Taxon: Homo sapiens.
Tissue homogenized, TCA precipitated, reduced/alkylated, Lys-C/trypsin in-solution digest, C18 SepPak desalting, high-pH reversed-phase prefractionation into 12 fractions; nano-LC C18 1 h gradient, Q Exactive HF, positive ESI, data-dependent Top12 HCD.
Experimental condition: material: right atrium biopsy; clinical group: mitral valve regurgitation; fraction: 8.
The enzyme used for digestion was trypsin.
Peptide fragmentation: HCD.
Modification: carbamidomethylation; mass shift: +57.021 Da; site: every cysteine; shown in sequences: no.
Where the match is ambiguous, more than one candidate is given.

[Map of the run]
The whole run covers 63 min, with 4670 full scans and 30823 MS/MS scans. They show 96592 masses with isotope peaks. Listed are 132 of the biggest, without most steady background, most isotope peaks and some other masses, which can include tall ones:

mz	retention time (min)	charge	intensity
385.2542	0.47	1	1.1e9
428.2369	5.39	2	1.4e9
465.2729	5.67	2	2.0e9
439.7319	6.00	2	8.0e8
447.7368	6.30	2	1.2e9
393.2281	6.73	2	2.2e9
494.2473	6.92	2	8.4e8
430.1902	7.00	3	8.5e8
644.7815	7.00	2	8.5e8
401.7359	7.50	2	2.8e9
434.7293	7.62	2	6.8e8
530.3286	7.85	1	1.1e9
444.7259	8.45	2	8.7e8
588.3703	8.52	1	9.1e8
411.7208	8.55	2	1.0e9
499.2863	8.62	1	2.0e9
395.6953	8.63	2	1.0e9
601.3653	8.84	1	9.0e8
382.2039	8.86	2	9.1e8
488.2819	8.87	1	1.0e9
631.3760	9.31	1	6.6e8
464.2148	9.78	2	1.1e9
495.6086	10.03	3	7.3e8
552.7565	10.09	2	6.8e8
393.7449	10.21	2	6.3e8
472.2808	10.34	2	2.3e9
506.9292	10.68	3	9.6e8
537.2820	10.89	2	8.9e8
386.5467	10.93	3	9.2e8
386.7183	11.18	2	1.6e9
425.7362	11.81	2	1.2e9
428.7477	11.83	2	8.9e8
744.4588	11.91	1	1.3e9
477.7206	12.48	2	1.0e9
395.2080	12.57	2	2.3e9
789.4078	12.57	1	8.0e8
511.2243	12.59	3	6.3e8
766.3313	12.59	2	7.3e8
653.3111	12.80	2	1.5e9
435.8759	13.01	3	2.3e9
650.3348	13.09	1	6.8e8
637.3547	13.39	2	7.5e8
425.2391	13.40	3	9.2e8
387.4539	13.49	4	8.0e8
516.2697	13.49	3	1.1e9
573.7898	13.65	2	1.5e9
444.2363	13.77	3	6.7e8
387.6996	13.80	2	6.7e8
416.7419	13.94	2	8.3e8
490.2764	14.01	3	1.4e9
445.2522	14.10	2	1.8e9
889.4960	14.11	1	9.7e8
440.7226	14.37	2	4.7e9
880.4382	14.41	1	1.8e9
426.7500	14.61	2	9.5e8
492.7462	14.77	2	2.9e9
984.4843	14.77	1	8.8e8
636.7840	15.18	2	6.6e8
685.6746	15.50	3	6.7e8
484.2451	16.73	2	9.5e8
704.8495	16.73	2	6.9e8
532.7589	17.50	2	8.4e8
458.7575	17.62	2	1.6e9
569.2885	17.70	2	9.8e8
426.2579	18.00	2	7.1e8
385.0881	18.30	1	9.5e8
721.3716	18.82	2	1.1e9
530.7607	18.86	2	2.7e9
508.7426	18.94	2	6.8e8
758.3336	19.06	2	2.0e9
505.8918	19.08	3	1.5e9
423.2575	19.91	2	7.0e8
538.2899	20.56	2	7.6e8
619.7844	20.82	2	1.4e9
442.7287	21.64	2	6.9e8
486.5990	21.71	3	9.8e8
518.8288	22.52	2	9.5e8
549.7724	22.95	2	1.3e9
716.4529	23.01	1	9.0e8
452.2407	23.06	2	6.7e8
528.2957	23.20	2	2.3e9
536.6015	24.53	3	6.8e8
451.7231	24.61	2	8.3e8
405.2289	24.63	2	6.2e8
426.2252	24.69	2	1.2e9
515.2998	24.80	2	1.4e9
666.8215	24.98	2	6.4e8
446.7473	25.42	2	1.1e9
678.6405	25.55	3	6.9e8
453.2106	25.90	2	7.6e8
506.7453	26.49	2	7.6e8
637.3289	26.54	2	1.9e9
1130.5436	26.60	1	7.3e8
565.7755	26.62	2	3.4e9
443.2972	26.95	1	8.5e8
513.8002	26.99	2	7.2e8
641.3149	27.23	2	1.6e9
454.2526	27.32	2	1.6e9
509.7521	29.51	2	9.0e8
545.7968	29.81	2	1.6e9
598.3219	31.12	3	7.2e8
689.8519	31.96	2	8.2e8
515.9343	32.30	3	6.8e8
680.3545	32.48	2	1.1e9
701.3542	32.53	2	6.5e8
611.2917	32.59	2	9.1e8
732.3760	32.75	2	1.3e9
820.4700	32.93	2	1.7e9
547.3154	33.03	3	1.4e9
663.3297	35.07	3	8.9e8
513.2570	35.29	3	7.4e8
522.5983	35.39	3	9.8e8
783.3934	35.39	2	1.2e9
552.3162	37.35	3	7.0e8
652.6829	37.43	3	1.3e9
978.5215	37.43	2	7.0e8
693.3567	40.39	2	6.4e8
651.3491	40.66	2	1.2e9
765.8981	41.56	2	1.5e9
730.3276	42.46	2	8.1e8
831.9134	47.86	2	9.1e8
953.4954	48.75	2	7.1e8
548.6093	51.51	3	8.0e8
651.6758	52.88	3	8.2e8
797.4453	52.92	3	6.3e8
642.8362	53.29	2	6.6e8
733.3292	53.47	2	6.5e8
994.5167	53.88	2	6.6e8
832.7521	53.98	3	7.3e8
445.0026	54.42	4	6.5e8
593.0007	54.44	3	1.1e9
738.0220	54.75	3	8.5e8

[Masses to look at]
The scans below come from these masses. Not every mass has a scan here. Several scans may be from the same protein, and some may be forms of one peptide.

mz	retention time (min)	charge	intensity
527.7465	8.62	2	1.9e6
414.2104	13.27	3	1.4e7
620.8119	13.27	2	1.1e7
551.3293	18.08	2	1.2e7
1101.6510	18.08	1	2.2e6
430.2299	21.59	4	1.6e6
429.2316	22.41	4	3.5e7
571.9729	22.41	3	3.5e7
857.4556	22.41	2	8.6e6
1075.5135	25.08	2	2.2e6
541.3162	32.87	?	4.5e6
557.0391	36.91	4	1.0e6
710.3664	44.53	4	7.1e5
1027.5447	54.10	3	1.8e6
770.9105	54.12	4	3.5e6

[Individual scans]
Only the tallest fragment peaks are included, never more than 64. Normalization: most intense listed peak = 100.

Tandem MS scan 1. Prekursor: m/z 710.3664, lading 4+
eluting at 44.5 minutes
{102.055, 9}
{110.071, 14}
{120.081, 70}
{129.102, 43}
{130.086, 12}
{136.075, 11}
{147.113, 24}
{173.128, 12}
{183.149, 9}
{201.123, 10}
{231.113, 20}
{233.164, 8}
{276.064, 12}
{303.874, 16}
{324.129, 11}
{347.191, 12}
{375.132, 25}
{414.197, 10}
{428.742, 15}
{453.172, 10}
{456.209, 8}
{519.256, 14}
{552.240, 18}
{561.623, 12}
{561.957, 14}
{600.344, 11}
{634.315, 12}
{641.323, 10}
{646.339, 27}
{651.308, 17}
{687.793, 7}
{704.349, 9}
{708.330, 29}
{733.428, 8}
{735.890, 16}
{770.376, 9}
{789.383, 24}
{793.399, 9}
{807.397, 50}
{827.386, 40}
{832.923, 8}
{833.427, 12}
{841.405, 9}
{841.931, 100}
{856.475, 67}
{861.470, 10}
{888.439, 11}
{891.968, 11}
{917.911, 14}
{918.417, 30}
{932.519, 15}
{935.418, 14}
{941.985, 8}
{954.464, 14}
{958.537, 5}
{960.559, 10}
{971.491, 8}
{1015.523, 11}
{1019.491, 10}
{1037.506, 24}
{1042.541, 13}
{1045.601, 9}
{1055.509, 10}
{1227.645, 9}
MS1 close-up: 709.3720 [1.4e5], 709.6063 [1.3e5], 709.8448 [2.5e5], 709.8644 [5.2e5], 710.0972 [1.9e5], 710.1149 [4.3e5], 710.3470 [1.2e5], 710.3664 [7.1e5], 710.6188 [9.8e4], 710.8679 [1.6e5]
Best candidate: EGHEVVGVFTVPDKDGKADPLGLEAEK at M+2
Est. probability: 0.99
Protein: Cytosolic 10-formyltetrahydrofolate dehydrogenase (ALDH1L1, O75891)
Fragment ions:
y1	147.113
y3	347.191
y6	646.339
y8	856.475
y8++	428.742
y10	1042.541
y12	1227.645
y14++	735.890
y15++	793.399
y16++	841.931
y16+++	561.623
y18++	941.985
y19++	1015.523
b3	324.129
b4	453.172
b5	552.240
b6	651.308
b7	708.330
b8	807.397
b9	954.464
b10	1055.509
y1-H2O	129.102
y1-NH3	130.086
y16-H2O++	832.923
b8-H2O	789.383
b10-H2O	1037.506
b10-H2O++	519.256
a1	102.055
internal TV-CO	173.128
internal TV	201.123
internal PDKD	456.209
internal PDKDGK	641.323
immonium H	110.071
immonium F	120.081
y16+++ isotope	561.957
y16-H2O++ isotope	833.427

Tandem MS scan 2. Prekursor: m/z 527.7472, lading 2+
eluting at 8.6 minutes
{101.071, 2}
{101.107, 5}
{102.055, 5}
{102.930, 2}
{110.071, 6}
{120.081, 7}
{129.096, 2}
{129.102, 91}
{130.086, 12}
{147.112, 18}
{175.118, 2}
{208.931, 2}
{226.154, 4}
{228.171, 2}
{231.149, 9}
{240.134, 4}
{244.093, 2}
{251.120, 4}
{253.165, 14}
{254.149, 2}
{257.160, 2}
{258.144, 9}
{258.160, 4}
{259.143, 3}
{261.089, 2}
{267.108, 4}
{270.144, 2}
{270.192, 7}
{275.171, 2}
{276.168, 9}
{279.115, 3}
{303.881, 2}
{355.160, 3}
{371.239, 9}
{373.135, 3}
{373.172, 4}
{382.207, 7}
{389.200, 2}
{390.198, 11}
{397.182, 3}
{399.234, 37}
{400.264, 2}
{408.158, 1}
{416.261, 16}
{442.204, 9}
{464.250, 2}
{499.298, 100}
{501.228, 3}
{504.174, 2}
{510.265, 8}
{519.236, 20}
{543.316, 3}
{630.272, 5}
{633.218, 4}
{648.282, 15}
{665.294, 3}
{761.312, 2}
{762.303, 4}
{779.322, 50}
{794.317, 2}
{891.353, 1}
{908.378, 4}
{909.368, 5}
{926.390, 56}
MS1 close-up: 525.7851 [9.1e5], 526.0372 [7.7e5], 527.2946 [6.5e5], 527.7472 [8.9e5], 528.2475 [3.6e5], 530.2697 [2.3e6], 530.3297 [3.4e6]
Best candidate: KFMEENEK
Est. probability: 0.99
Protein: B-cell receptor-associated protein 29 (BCAP29, Q9UHQ4)
Fragment ions:
y1	147.112
y3	390.198
y4	519.236
y5	648.282
y6	779.322
y7	926.390
b2	276.168
b5	665.294
b7	908.378
y1-H2O	129.102
y1-NH3	130.086
y2-H2O	258.144
y3-NH3	373.172
y4-H2O	501.228
y4-H2O++	251.120
y5-H2O	630.272
y6-H2O	761.312
y7-NH3	909.368
b2-H2O	258.160
b2-NH3	259.143
b3-H2O	389.200
b6-NH3	762.303
b7-NH3	891.353
a1	101.107
internal EN	244.093
internal ME	261.089
internal FM	279.115
internal EEN	373.135
internal FME	408.158
internal MEEN	504.174
immonium E	102.055
immonium F	120.081

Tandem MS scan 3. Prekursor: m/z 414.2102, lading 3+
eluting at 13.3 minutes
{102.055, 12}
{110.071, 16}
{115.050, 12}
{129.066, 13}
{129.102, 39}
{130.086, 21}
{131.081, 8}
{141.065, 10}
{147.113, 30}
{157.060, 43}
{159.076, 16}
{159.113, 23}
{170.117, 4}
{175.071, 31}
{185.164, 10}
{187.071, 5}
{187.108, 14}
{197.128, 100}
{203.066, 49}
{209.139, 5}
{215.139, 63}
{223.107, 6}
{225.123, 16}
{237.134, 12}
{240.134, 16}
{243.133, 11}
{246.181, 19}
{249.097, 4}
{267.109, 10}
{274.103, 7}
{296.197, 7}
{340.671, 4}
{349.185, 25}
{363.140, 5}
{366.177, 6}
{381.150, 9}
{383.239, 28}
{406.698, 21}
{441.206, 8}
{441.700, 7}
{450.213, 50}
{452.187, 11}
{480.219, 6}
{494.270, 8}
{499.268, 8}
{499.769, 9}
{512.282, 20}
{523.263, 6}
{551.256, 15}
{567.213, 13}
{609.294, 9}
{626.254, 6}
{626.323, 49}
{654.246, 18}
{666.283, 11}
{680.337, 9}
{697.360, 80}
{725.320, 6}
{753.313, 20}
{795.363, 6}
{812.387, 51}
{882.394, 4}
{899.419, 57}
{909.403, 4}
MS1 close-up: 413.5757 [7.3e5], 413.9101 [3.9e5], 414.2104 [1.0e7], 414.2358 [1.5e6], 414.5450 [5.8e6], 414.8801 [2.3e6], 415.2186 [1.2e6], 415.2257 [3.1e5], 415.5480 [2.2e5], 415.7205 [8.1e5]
Best candidate: ELVSDANQ(deam)HVK
Est. probability: 0.98
Protein: Serine/threonine-protein phosphatase 2A 65 kDa regulatory subunit A alpha isoform (PPP2R1A, P30153)
Fragment ions:
y1	147.113
y2	246.181
y3	383.239
y4	512.282
y5	626.323
y6	697.360
y6++	349.185
y7	812.387
y7++	406.698
y8	899.419
y8++	450.213
b2	243.133
y1-H2O	129.102
y1-NH3	130.086
y4-H2O	494.270
y5-NH3	609.294
y6-NH3	680.337
y6-NH3++	340.671
y7-NH3	795.363
y8-NH3	882.394
y8-H2O++	441.206
y8-NH3++	441.700
b2-H2O	225.123
a1	102.055
a2	215.139
internal DA-CO	159.076
internal VS-CO	159.113
internal SD-CO	175.071
internal DA	187.071
internal VS	187.108
internal SD	203.066
internal HV-CO	209.139
internal HV	237.134
internal Q(deam)H	267.109
internal SDA	274.103
internal Q(deam)HV	366.177
internal NQ(deam)H	381.150
internal ANQ(deam)H	452.187
internal NQ(deam)HV	480.219
immonium H	110.071

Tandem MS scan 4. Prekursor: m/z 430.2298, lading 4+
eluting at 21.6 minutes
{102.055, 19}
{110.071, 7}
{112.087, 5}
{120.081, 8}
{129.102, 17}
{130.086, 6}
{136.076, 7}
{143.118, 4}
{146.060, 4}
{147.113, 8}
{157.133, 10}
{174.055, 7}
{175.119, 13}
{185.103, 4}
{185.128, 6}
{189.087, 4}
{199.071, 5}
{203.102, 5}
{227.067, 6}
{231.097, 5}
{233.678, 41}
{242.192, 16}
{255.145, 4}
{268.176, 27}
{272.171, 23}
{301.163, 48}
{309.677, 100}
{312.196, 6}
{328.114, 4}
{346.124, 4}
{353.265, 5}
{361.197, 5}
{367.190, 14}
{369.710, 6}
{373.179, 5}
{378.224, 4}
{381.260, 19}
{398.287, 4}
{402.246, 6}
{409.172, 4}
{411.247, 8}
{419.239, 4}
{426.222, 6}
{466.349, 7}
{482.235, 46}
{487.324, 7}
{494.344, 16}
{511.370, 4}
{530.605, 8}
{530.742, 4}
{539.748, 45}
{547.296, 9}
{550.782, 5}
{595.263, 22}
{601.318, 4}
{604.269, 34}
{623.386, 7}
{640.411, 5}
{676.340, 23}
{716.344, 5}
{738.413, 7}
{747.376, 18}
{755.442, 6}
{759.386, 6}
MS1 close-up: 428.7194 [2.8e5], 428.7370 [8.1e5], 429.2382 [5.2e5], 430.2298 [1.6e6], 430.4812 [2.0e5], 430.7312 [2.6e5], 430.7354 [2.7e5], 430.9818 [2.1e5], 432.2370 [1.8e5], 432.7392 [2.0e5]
Best candidate: KRLIEDTEDW(kyn)RPR
Est. probability: 0.90
Protein: Isoform 6 of PDZ and LIM domain protein 5 (PDLIM5, Q96HC4-6) (or a close relative)
Fragment ions:
y1	175.119
y2	272.171
y4++	309.677
y5++	367.190
y7++	482.235
y8++	539.748
y9++	604.269
y12+++	530.605
b3	398.287
b4	511.370
b5	640.411
b6	755.442
b6++	378.224
b9++	550.782
y2-NH3	255.145
y3-NH3	411.247
y4-NH3	601.318
y4-NH3++	301.163
y5-NH3	716.344
y8-H2O++	530.742
y9-H2O++	595.263
b2-NH3	268.176
b3-NH3	381.260
b4-NH3	494.344
b5-NH3	623.386
b5-NH3++	312.196
b6-NH3	738.413
b6-NH3++	369.710
internal TE-CO	203.102
internal TE	231.097
internal EDT-H2O	328.114
internal EDT	346.124
immonium E	102.055
immonium R-NH3	112.087

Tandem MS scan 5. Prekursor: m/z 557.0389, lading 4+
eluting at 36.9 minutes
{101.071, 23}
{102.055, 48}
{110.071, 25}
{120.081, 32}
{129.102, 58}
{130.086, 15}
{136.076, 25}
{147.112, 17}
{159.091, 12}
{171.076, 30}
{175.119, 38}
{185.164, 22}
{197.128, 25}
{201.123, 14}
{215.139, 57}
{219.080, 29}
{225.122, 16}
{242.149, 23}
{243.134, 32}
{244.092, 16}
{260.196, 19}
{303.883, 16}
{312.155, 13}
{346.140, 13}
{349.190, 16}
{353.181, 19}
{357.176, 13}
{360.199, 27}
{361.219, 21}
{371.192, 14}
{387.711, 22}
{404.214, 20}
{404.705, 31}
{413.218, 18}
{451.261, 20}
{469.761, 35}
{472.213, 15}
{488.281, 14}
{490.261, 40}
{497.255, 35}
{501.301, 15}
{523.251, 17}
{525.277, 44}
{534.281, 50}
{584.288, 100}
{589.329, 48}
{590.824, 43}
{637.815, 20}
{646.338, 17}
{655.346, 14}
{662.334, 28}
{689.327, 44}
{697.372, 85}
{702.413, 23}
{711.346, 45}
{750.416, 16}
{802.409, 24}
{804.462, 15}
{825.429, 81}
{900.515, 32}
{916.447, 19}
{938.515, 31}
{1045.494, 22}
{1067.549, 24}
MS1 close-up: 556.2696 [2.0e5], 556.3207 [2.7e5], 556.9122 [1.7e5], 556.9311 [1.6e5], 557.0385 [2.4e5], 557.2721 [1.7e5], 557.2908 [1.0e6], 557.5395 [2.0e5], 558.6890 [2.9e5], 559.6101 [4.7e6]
Best candidate: KKMEGDLNEIEIQLSHANR
Est. probability: 0.99
Protein: Myosin-3 (MYH3, P11055)
Fragment ions:
y1	175.119
y3	360.199
y4	497.255
y5	584.288
y6	697.372
y6++	349.190
y7	825.429
y7++	413.218
y8	938.515
y8++	469.761
y9	1067.549
y9++	534.281
y10++	590.824
y11++	655.346
b2++	129.102
b3+++	130.086
b6	689.327
b7	802.409
b8	916.447
b9	1045.494
b9++	523.251
y7-H2O++	404.214
y7-NH3++	404.705
y9-H2O++	525.277
internal LS	201.123
internal EI-CO	215.139
internal EI-H2O	225.122
internal IQ	242.149
internal EI	243.134
internal NE	244.092
internal EIQ-H2O	353.181
internal LNE	357.176
internal EIQ	371.192
immonium Q	101.071
immonium E	102.055
immonium H	110.071

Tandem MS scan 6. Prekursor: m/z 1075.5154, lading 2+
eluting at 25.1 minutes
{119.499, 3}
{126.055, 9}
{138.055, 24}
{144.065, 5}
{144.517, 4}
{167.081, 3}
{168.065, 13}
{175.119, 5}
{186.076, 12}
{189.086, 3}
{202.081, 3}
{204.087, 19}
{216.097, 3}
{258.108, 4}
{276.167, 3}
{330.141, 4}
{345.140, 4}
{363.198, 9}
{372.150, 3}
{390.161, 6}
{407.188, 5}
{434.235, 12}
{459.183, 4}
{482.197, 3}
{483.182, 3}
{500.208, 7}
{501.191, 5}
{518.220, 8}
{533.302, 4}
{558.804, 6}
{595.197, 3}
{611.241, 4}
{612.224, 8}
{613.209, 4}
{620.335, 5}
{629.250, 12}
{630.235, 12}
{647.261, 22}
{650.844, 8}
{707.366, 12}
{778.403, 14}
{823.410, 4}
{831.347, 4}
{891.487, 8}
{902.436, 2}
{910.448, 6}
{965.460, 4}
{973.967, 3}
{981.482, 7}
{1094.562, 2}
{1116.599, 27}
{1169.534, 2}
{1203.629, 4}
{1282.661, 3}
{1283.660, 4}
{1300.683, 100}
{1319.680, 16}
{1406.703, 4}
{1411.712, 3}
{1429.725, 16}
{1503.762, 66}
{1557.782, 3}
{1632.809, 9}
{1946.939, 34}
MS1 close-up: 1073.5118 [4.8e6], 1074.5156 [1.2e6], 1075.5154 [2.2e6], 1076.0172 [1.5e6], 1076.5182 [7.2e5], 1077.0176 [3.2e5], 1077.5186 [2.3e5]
Best candidate: TSNSQEPSPQLASSVASTR, carrying O-linked sugar of composition HexNAc1 (+203.079 Da) at an undetermined site
Est. probability: 0.90
Protein: Isoform 6 of PDZ and LIM domain protein 5 (PDLIM5, Q96HC4-6)
Fragment ions:
y1	175.119
y2	276.167
y3	363.198
y4	434.235
y5	533.302
y6	620.335
y7	707.366
y8	778.403
y9	891.487
y11	1116.599
y11++	558.804
y12	1203.629
y13	1300.683
y13++	650.844
y14	1429.725
y15	1557.782
b2	189.086
b4	390.161
b5	518.220
b6	647.261
b8	831.347
b11	1169.534
y13-H2O	1282.661
y13-NH3	1283.660
y14-H2O	1411.712
b4-H2O	372.150
b5-H2O	500.208
b5-NH3	501.191
b6-H2O	629.250
b6-NH3	630.235
oxonium HexNAc fragment	138.055
oxonium HexNAc fragment	144.065
oxonium HexNAc-2H2O	168.065
oxonium HexNAc-H2O	186.076
oxonium HexNAc	204.087
Y0++	973.967
Y0	1946.939
internal SN	202.081
internal SQ	216.097
internal QE	258.108
internal NSQ	330.141
internal SQE	345.140
internal NSQE	459.183

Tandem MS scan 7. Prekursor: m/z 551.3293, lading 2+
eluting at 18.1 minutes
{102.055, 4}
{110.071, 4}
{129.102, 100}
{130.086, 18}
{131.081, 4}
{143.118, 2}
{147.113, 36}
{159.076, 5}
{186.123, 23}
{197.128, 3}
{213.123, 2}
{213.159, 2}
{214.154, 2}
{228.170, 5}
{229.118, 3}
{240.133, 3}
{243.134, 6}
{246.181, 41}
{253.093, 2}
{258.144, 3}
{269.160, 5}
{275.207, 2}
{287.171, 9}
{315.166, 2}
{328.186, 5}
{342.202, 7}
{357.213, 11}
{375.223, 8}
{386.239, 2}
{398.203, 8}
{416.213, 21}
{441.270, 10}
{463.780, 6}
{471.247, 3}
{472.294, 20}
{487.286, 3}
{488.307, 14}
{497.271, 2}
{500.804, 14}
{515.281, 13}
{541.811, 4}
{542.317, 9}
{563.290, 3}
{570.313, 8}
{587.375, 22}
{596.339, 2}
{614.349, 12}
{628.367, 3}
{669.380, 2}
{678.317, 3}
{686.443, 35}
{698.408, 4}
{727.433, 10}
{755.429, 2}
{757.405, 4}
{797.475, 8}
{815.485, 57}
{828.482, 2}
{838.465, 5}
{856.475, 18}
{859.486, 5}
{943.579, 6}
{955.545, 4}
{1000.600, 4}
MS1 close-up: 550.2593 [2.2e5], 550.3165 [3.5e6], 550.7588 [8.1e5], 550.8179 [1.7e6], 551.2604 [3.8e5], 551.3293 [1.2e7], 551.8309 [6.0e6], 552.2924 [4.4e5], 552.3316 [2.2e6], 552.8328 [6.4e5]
Best candidate: TGKEVVLEVK
Est. probability: 0.99
Protein: Alpha-1-syntrophin (SNTA1, Q13424)
Fragment ions:
y1	147.113
y2	246.181
y3	375.223
y4	488.307
y5	587.375
y6	686.443
y7	815.485
y8	943.579
y8++	472.294
y9	1000.600
y9++	500.804
b2	159.076
b3	287.171
b4	416.213
b5	515.281
b5++	258.144
b6	614.349
b7	727.433
b8	856.475
b9	955.545
y1-H2O	129.102
y1-NH3	130.086
y2-H2O	228.170
y3-H2O	357.213
y7-H2O	797.475
y8-NH3++	463.780
b3-H2O	269.160
b4-H2O	398.203
b5-H2O	497.271
b6-H2O	596.339
b8-H2O	838.465
a2	131.081
a5	487.286
a8	828.482
p-H2O++	542.317
internal GK	186.123
internal VL	213.159
internal EV	229.118
internal LE	243.134
internal GKE	315.166
internal EVV	328.186
internal VLE	342.202
internal EVVL	441.270
immonium E	102.055

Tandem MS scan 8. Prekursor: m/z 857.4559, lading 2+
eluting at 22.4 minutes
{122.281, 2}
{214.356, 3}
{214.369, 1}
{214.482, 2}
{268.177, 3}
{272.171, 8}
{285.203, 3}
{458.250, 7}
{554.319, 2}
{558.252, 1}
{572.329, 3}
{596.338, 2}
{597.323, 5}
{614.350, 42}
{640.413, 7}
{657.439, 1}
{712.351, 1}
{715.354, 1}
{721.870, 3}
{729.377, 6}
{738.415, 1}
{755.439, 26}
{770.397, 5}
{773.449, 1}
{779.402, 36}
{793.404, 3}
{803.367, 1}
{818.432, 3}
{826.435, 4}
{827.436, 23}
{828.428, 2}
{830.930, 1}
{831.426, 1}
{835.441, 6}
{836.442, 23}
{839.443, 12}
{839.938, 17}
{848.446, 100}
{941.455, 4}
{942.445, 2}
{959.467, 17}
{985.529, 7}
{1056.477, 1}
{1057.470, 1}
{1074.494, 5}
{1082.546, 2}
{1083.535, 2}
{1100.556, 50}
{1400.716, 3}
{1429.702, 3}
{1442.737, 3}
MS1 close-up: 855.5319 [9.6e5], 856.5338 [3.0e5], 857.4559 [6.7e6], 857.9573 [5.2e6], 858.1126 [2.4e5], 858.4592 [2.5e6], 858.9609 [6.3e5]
Against scan 4, this peptide measures about 3.99 Da lighter. The peaks in common include that scan's b5, b6 and y2.
Best candidate: KRLIEDTEDWRPR
Est. probability: 0.99
Protein: Isoform 6 of PDZ and LIM domain protein 5 (PDLIM5, Q96HC4-6) (or a close relative)
Fragment ions:
y2	272.171
y4	614.350
y5	729.377
y7	959.467
y8	1074.494
y11	1429.702
y11++	715.354
y12++	793.404
b2	285.203
b5	640.413
b6	755.439
b8	985.529
b9	1100.556
b11	1442.737
b11++	721.870
b12++	770.397
y4-H2O	596.338
y4-NH3	597.323
y5-NH3	712.351
y7-H2O	941.455
y7-NH3	942.445
y8-H2O	1056.477
y8-NH3	1057.470
b2-NH3	268.177
b6-NH3	738.415
b9-H2O	1082.546
b9-NH3	1083.535
p-H2O++	848.446

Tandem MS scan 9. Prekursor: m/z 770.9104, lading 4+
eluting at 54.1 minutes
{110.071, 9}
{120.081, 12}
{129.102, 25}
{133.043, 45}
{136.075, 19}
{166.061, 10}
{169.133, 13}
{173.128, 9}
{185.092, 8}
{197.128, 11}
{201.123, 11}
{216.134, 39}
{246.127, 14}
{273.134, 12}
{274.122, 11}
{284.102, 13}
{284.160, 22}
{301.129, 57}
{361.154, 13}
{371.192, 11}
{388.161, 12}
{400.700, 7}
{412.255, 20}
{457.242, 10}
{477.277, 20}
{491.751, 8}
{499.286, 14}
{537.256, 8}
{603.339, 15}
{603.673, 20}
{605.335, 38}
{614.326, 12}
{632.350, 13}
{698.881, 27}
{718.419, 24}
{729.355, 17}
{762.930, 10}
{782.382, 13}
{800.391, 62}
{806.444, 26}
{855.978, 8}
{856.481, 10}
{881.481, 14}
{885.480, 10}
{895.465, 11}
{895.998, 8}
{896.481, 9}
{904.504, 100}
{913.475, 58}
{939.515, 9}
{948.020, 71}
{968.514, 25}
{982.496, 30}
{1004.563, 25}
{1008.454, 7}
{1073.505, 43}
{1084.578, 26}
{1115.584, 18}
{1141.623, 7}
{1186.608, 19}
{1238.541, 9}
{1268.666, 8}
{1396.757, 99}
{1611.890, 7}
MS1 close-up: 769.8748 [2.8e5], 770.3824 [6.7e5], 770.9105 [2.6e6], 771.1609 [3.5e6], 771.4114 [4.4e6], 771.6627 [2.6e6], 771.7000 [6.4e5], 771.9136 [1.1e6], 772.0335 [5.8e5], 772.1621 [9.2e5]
Best candidate: YHSLLDALCISPVSKPLAFSYLQSSRK
Est. probability: 0.99
Protein: Isoform 6 of PDZ and LIM domain protein 5 (PDLIM5, Q96HC4-6)
Fragment ions:
y4	477.277
y5	605.335
y6	718.419
y7	881.481
y8	968.514
y9	1115.584
y12	1396.757
y12++	698.881
y13++	762.930
y14	1611.890
y14++	806.444
y15++	855.978
y16++	904.504
y16+++	603.339
y18++	1004.563
y19++	1084.578
b2	301.129
b3	388.161
b5	614.326
b6	729.355
b7	800.391
b7++	400.700
b8	913.475
b8++	457.242
b9	1073.505
b9++	537.256
y1-H2O	129.102
y16-NH3++	895.998
y17-NH3++	939.515
b7-H2O	782.382
b8-H2O	895.465
a2	273.134
a8	885.480
internal PV-CO	169.133
internal SL-CO	173.128
internal SP	185.092
internal PV	197.128
internal SL	201.123
internal SK	216.134
internal LC-CO	246.127
internal LC	274.122
internal SPV	284.160
internal CIS	361.154
internal SPVS	371.192
internal PVSK	412.255
immonium H	110.071
immonium F	120.081
immonium C(cam)	133.043
immonium Y	136.075
y16+++ isotope	603.673
y15++ isotope	856.481

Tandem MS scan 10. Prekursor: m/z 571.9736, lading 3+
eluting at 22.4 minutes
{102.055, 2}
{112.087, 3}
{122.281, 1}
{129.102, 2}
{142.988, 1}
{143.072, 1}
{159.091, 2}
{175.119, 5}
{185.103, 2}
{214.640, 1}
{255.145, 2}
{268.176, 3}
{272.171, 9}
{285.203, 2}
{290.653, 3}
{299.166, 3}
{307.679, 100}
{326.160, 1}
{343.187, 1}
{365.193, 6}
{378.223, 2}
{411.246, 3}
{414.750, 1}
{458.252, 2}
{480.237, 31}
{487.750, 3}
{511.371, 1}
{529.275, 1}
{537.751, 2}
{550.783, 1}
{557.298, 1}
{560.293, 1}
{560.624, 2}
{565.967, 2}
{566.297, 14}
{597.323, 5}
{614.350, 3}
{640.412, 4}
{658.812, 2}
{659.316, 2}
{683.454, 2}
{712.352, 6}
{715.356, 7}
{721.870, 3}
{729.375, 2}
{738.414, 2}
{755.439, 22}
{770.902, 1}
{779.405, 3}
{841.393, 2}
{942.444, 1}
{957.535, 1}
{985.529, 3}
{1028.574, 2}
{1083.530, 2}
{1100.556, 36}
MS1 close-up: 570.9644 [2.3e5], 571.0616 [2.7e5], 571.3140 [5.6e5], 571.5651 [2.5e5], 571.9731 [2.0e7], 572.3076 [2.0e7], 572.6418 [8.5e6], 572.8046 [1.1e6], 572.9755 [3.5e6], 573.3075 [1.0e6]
Same neutral mass as scan 8, in a different charge state and at about the same time. Recurring here: scan 8's b6, b8, b9, b11++, y2, y4, y5 and y11++.
Best candidate: KRLIEDTEDWRPR
Est. probability: 0.99
Protein: Isoform 6 of PDZ and LIM domain protein 5 (PDLIM5, Q96HC4-6) (or a close relative)
Fragment ions:
y1	175.119
y2	272.171
y3++	214.640
y4	614.350
y4++	307.679
y5	729.375
y5++	365.193
y7++	480.237
y8++	537.751
y10++	658.812
y11++	715.356
y12+++	529.275
b2	285.203
b4	511.371
b5	640.412
b6	755.439
b6++	378.223
b8	985.529
b9	1100.556
b9++	550.783
b11++	721.870
y2-NH3	255.145
y3-NH3	411.246
y4-NH3	597.323
y4-NH3++	299.166
y5-NH3	712.352
y6-NH3	841.393
y7-NH3	942.444
b2-NH3	268.176
b6-NH3	738.414
b9-NH3	1083.530
a8	957.535
p-H2O+++	565.967
p-NH3+++	566.297
internal WR	343.187
immonium E	102.055
immonium R-NH3	112.087
immonium W	159.091
y10++ isotope	659.316

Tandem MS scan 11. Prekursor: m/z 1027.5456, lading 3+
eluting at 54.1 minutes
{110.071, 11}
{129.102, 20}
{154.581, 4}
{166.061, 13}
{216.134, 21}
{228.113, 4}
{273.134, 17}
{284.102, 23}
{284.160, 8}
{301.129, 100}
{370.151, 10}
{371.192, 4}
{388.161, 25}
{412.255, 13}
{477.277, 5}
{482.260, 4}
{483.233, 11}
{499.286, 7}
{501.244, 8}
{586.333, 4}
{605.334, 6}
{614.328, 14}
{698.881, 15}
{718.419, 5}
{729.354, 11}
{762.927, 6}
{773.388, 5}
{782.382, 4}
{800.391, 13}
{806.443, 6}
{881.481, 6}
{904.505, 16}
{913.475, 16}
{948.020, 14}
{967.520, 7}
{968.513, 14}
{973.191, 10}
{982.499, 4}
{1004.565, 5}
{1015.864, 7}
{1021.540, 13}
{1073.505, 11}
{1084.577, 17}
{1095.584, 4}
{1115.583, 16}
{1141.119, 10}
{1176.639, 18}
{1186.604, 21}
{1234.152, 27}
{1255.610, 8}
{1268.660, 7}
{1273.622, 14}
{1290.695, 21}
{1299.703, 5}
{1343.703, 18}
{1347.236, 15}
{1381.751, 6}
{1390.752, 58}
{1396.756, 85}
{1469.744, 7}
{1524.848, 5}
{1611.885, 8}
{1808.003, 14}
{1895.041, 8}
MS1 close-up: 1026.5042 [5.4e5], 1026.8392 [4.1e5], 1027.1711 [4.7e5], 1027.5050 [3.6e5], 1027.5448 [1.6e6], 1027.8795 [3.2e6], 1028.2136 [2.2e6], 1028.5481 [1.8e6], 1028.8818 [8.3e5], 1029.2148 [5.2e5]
The same neutral mass as scan 9, in a different charge state and at about the same time. The peaks in common include that scan's y12, y12++, y13++, y14, y14++, y16++, y18++ and y19++.
Best candidate: YHSLLDALCISPVSKPLAFSYLQSSRK
Est. probability: 0.99
Protein: Isoform 6 of PDZ and LIM domain protein 5 (PDLIM5, Q96HC4-6)
Fragment ions:
y4	477.277
y5	605.334
y6	718.419
y7	881.481
y8	968.513
y9	1115.583
y11	1299.703
y12	1396.756
y12++	698.881
y13	1524.848
y13++	762.927
y14	1611.885
y14++	806.443
y16	1808.003
y16++	904.505
y18++	1004.565
y19++	1084.577
y20++	1141.119
y21++	1176.639
y22++	1234.152
y23++	1290.695
y24++	1347.236
y25++	1390.752
y26+++	973.191
b2	301.129
b3	388.161
b4	501.244
b5	614.328
b6	729.354
b7	800.391
b8	913.475
b9	1073.505
b11	1273.622
b13	1469.744
y1-H2O	129.102
y25-H2O++	1381.751
b3-H2O	370.151
b4-H2O	483.233
b7-H2O	782.382
b11-H2O	1255.610
a2	273.134
a5	586.333
p-H2O+++	1021.540
internal SK	216.134
internal SPV	284.160
internal SPVS	371.192
internal PVSK	412.255
immonium H	110.071

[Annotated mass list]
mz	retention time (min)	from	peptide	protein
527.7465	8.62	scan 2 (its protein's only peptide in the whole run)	KFMEENEK	BCAP29 (rests on one peptide)
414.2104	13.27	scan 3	ELVSDANQ(deam)HVK	PPP2R1A
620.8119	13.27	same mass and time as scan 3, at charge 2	ELVSDANQ(deam)HVK	PPP2R1A
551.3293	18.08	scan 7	TGKEVVLEVK	SNTA1
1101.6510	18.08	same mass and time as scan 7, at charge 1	TGKEVVLEVK	SNTA1
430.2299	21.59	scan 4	KRLIEDTEDW(kyn)RPR	PDLIM5 (or a close relative)
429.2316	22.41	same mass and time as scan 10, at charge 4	KRLIEDTEDWRPR	PDLIM5 (or a close relative)
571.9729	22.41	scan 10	KRLIEDTEDWRPR	PDLIM5 (or a close relative)
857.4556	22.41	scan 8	KRLIEDTEDWRPR	PDLIM5 (or a close relative)
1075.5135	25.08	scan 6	TSNSQEPSPQLASSVASTR + O-linked sugar of composition HexNAc1 (+203.079 Da) (site open)	PDLIM5
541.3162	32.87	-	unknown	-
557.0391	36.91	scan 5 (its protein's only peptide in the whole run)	KKMEGDLNEIEIQLSHANR	MYH3 (rests on one peptide)
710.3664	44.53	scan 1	EGHEVVGVFTVPDKDGKADPLGLEAEK at M+2	ALDH1L1
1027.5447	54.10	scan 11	YHSLLDALCISPVSKPLAFSYLQSSRK	PDLIM5
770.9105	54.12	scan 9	YHSLLDALCISPVSKPLAFSYLQSSRK	PDLIM5

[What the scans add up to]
- Scans 4, 6, 8, 9, 10 and 11: 3 peptides of Isoform 6 of PDZ and LIM domain protein 5 (PDLIM5, Q96HC4-6). These scans cover residues 159-171, 299-325 and 335-353 of its 625 residues. 1 of the peptides could also come from a close relative.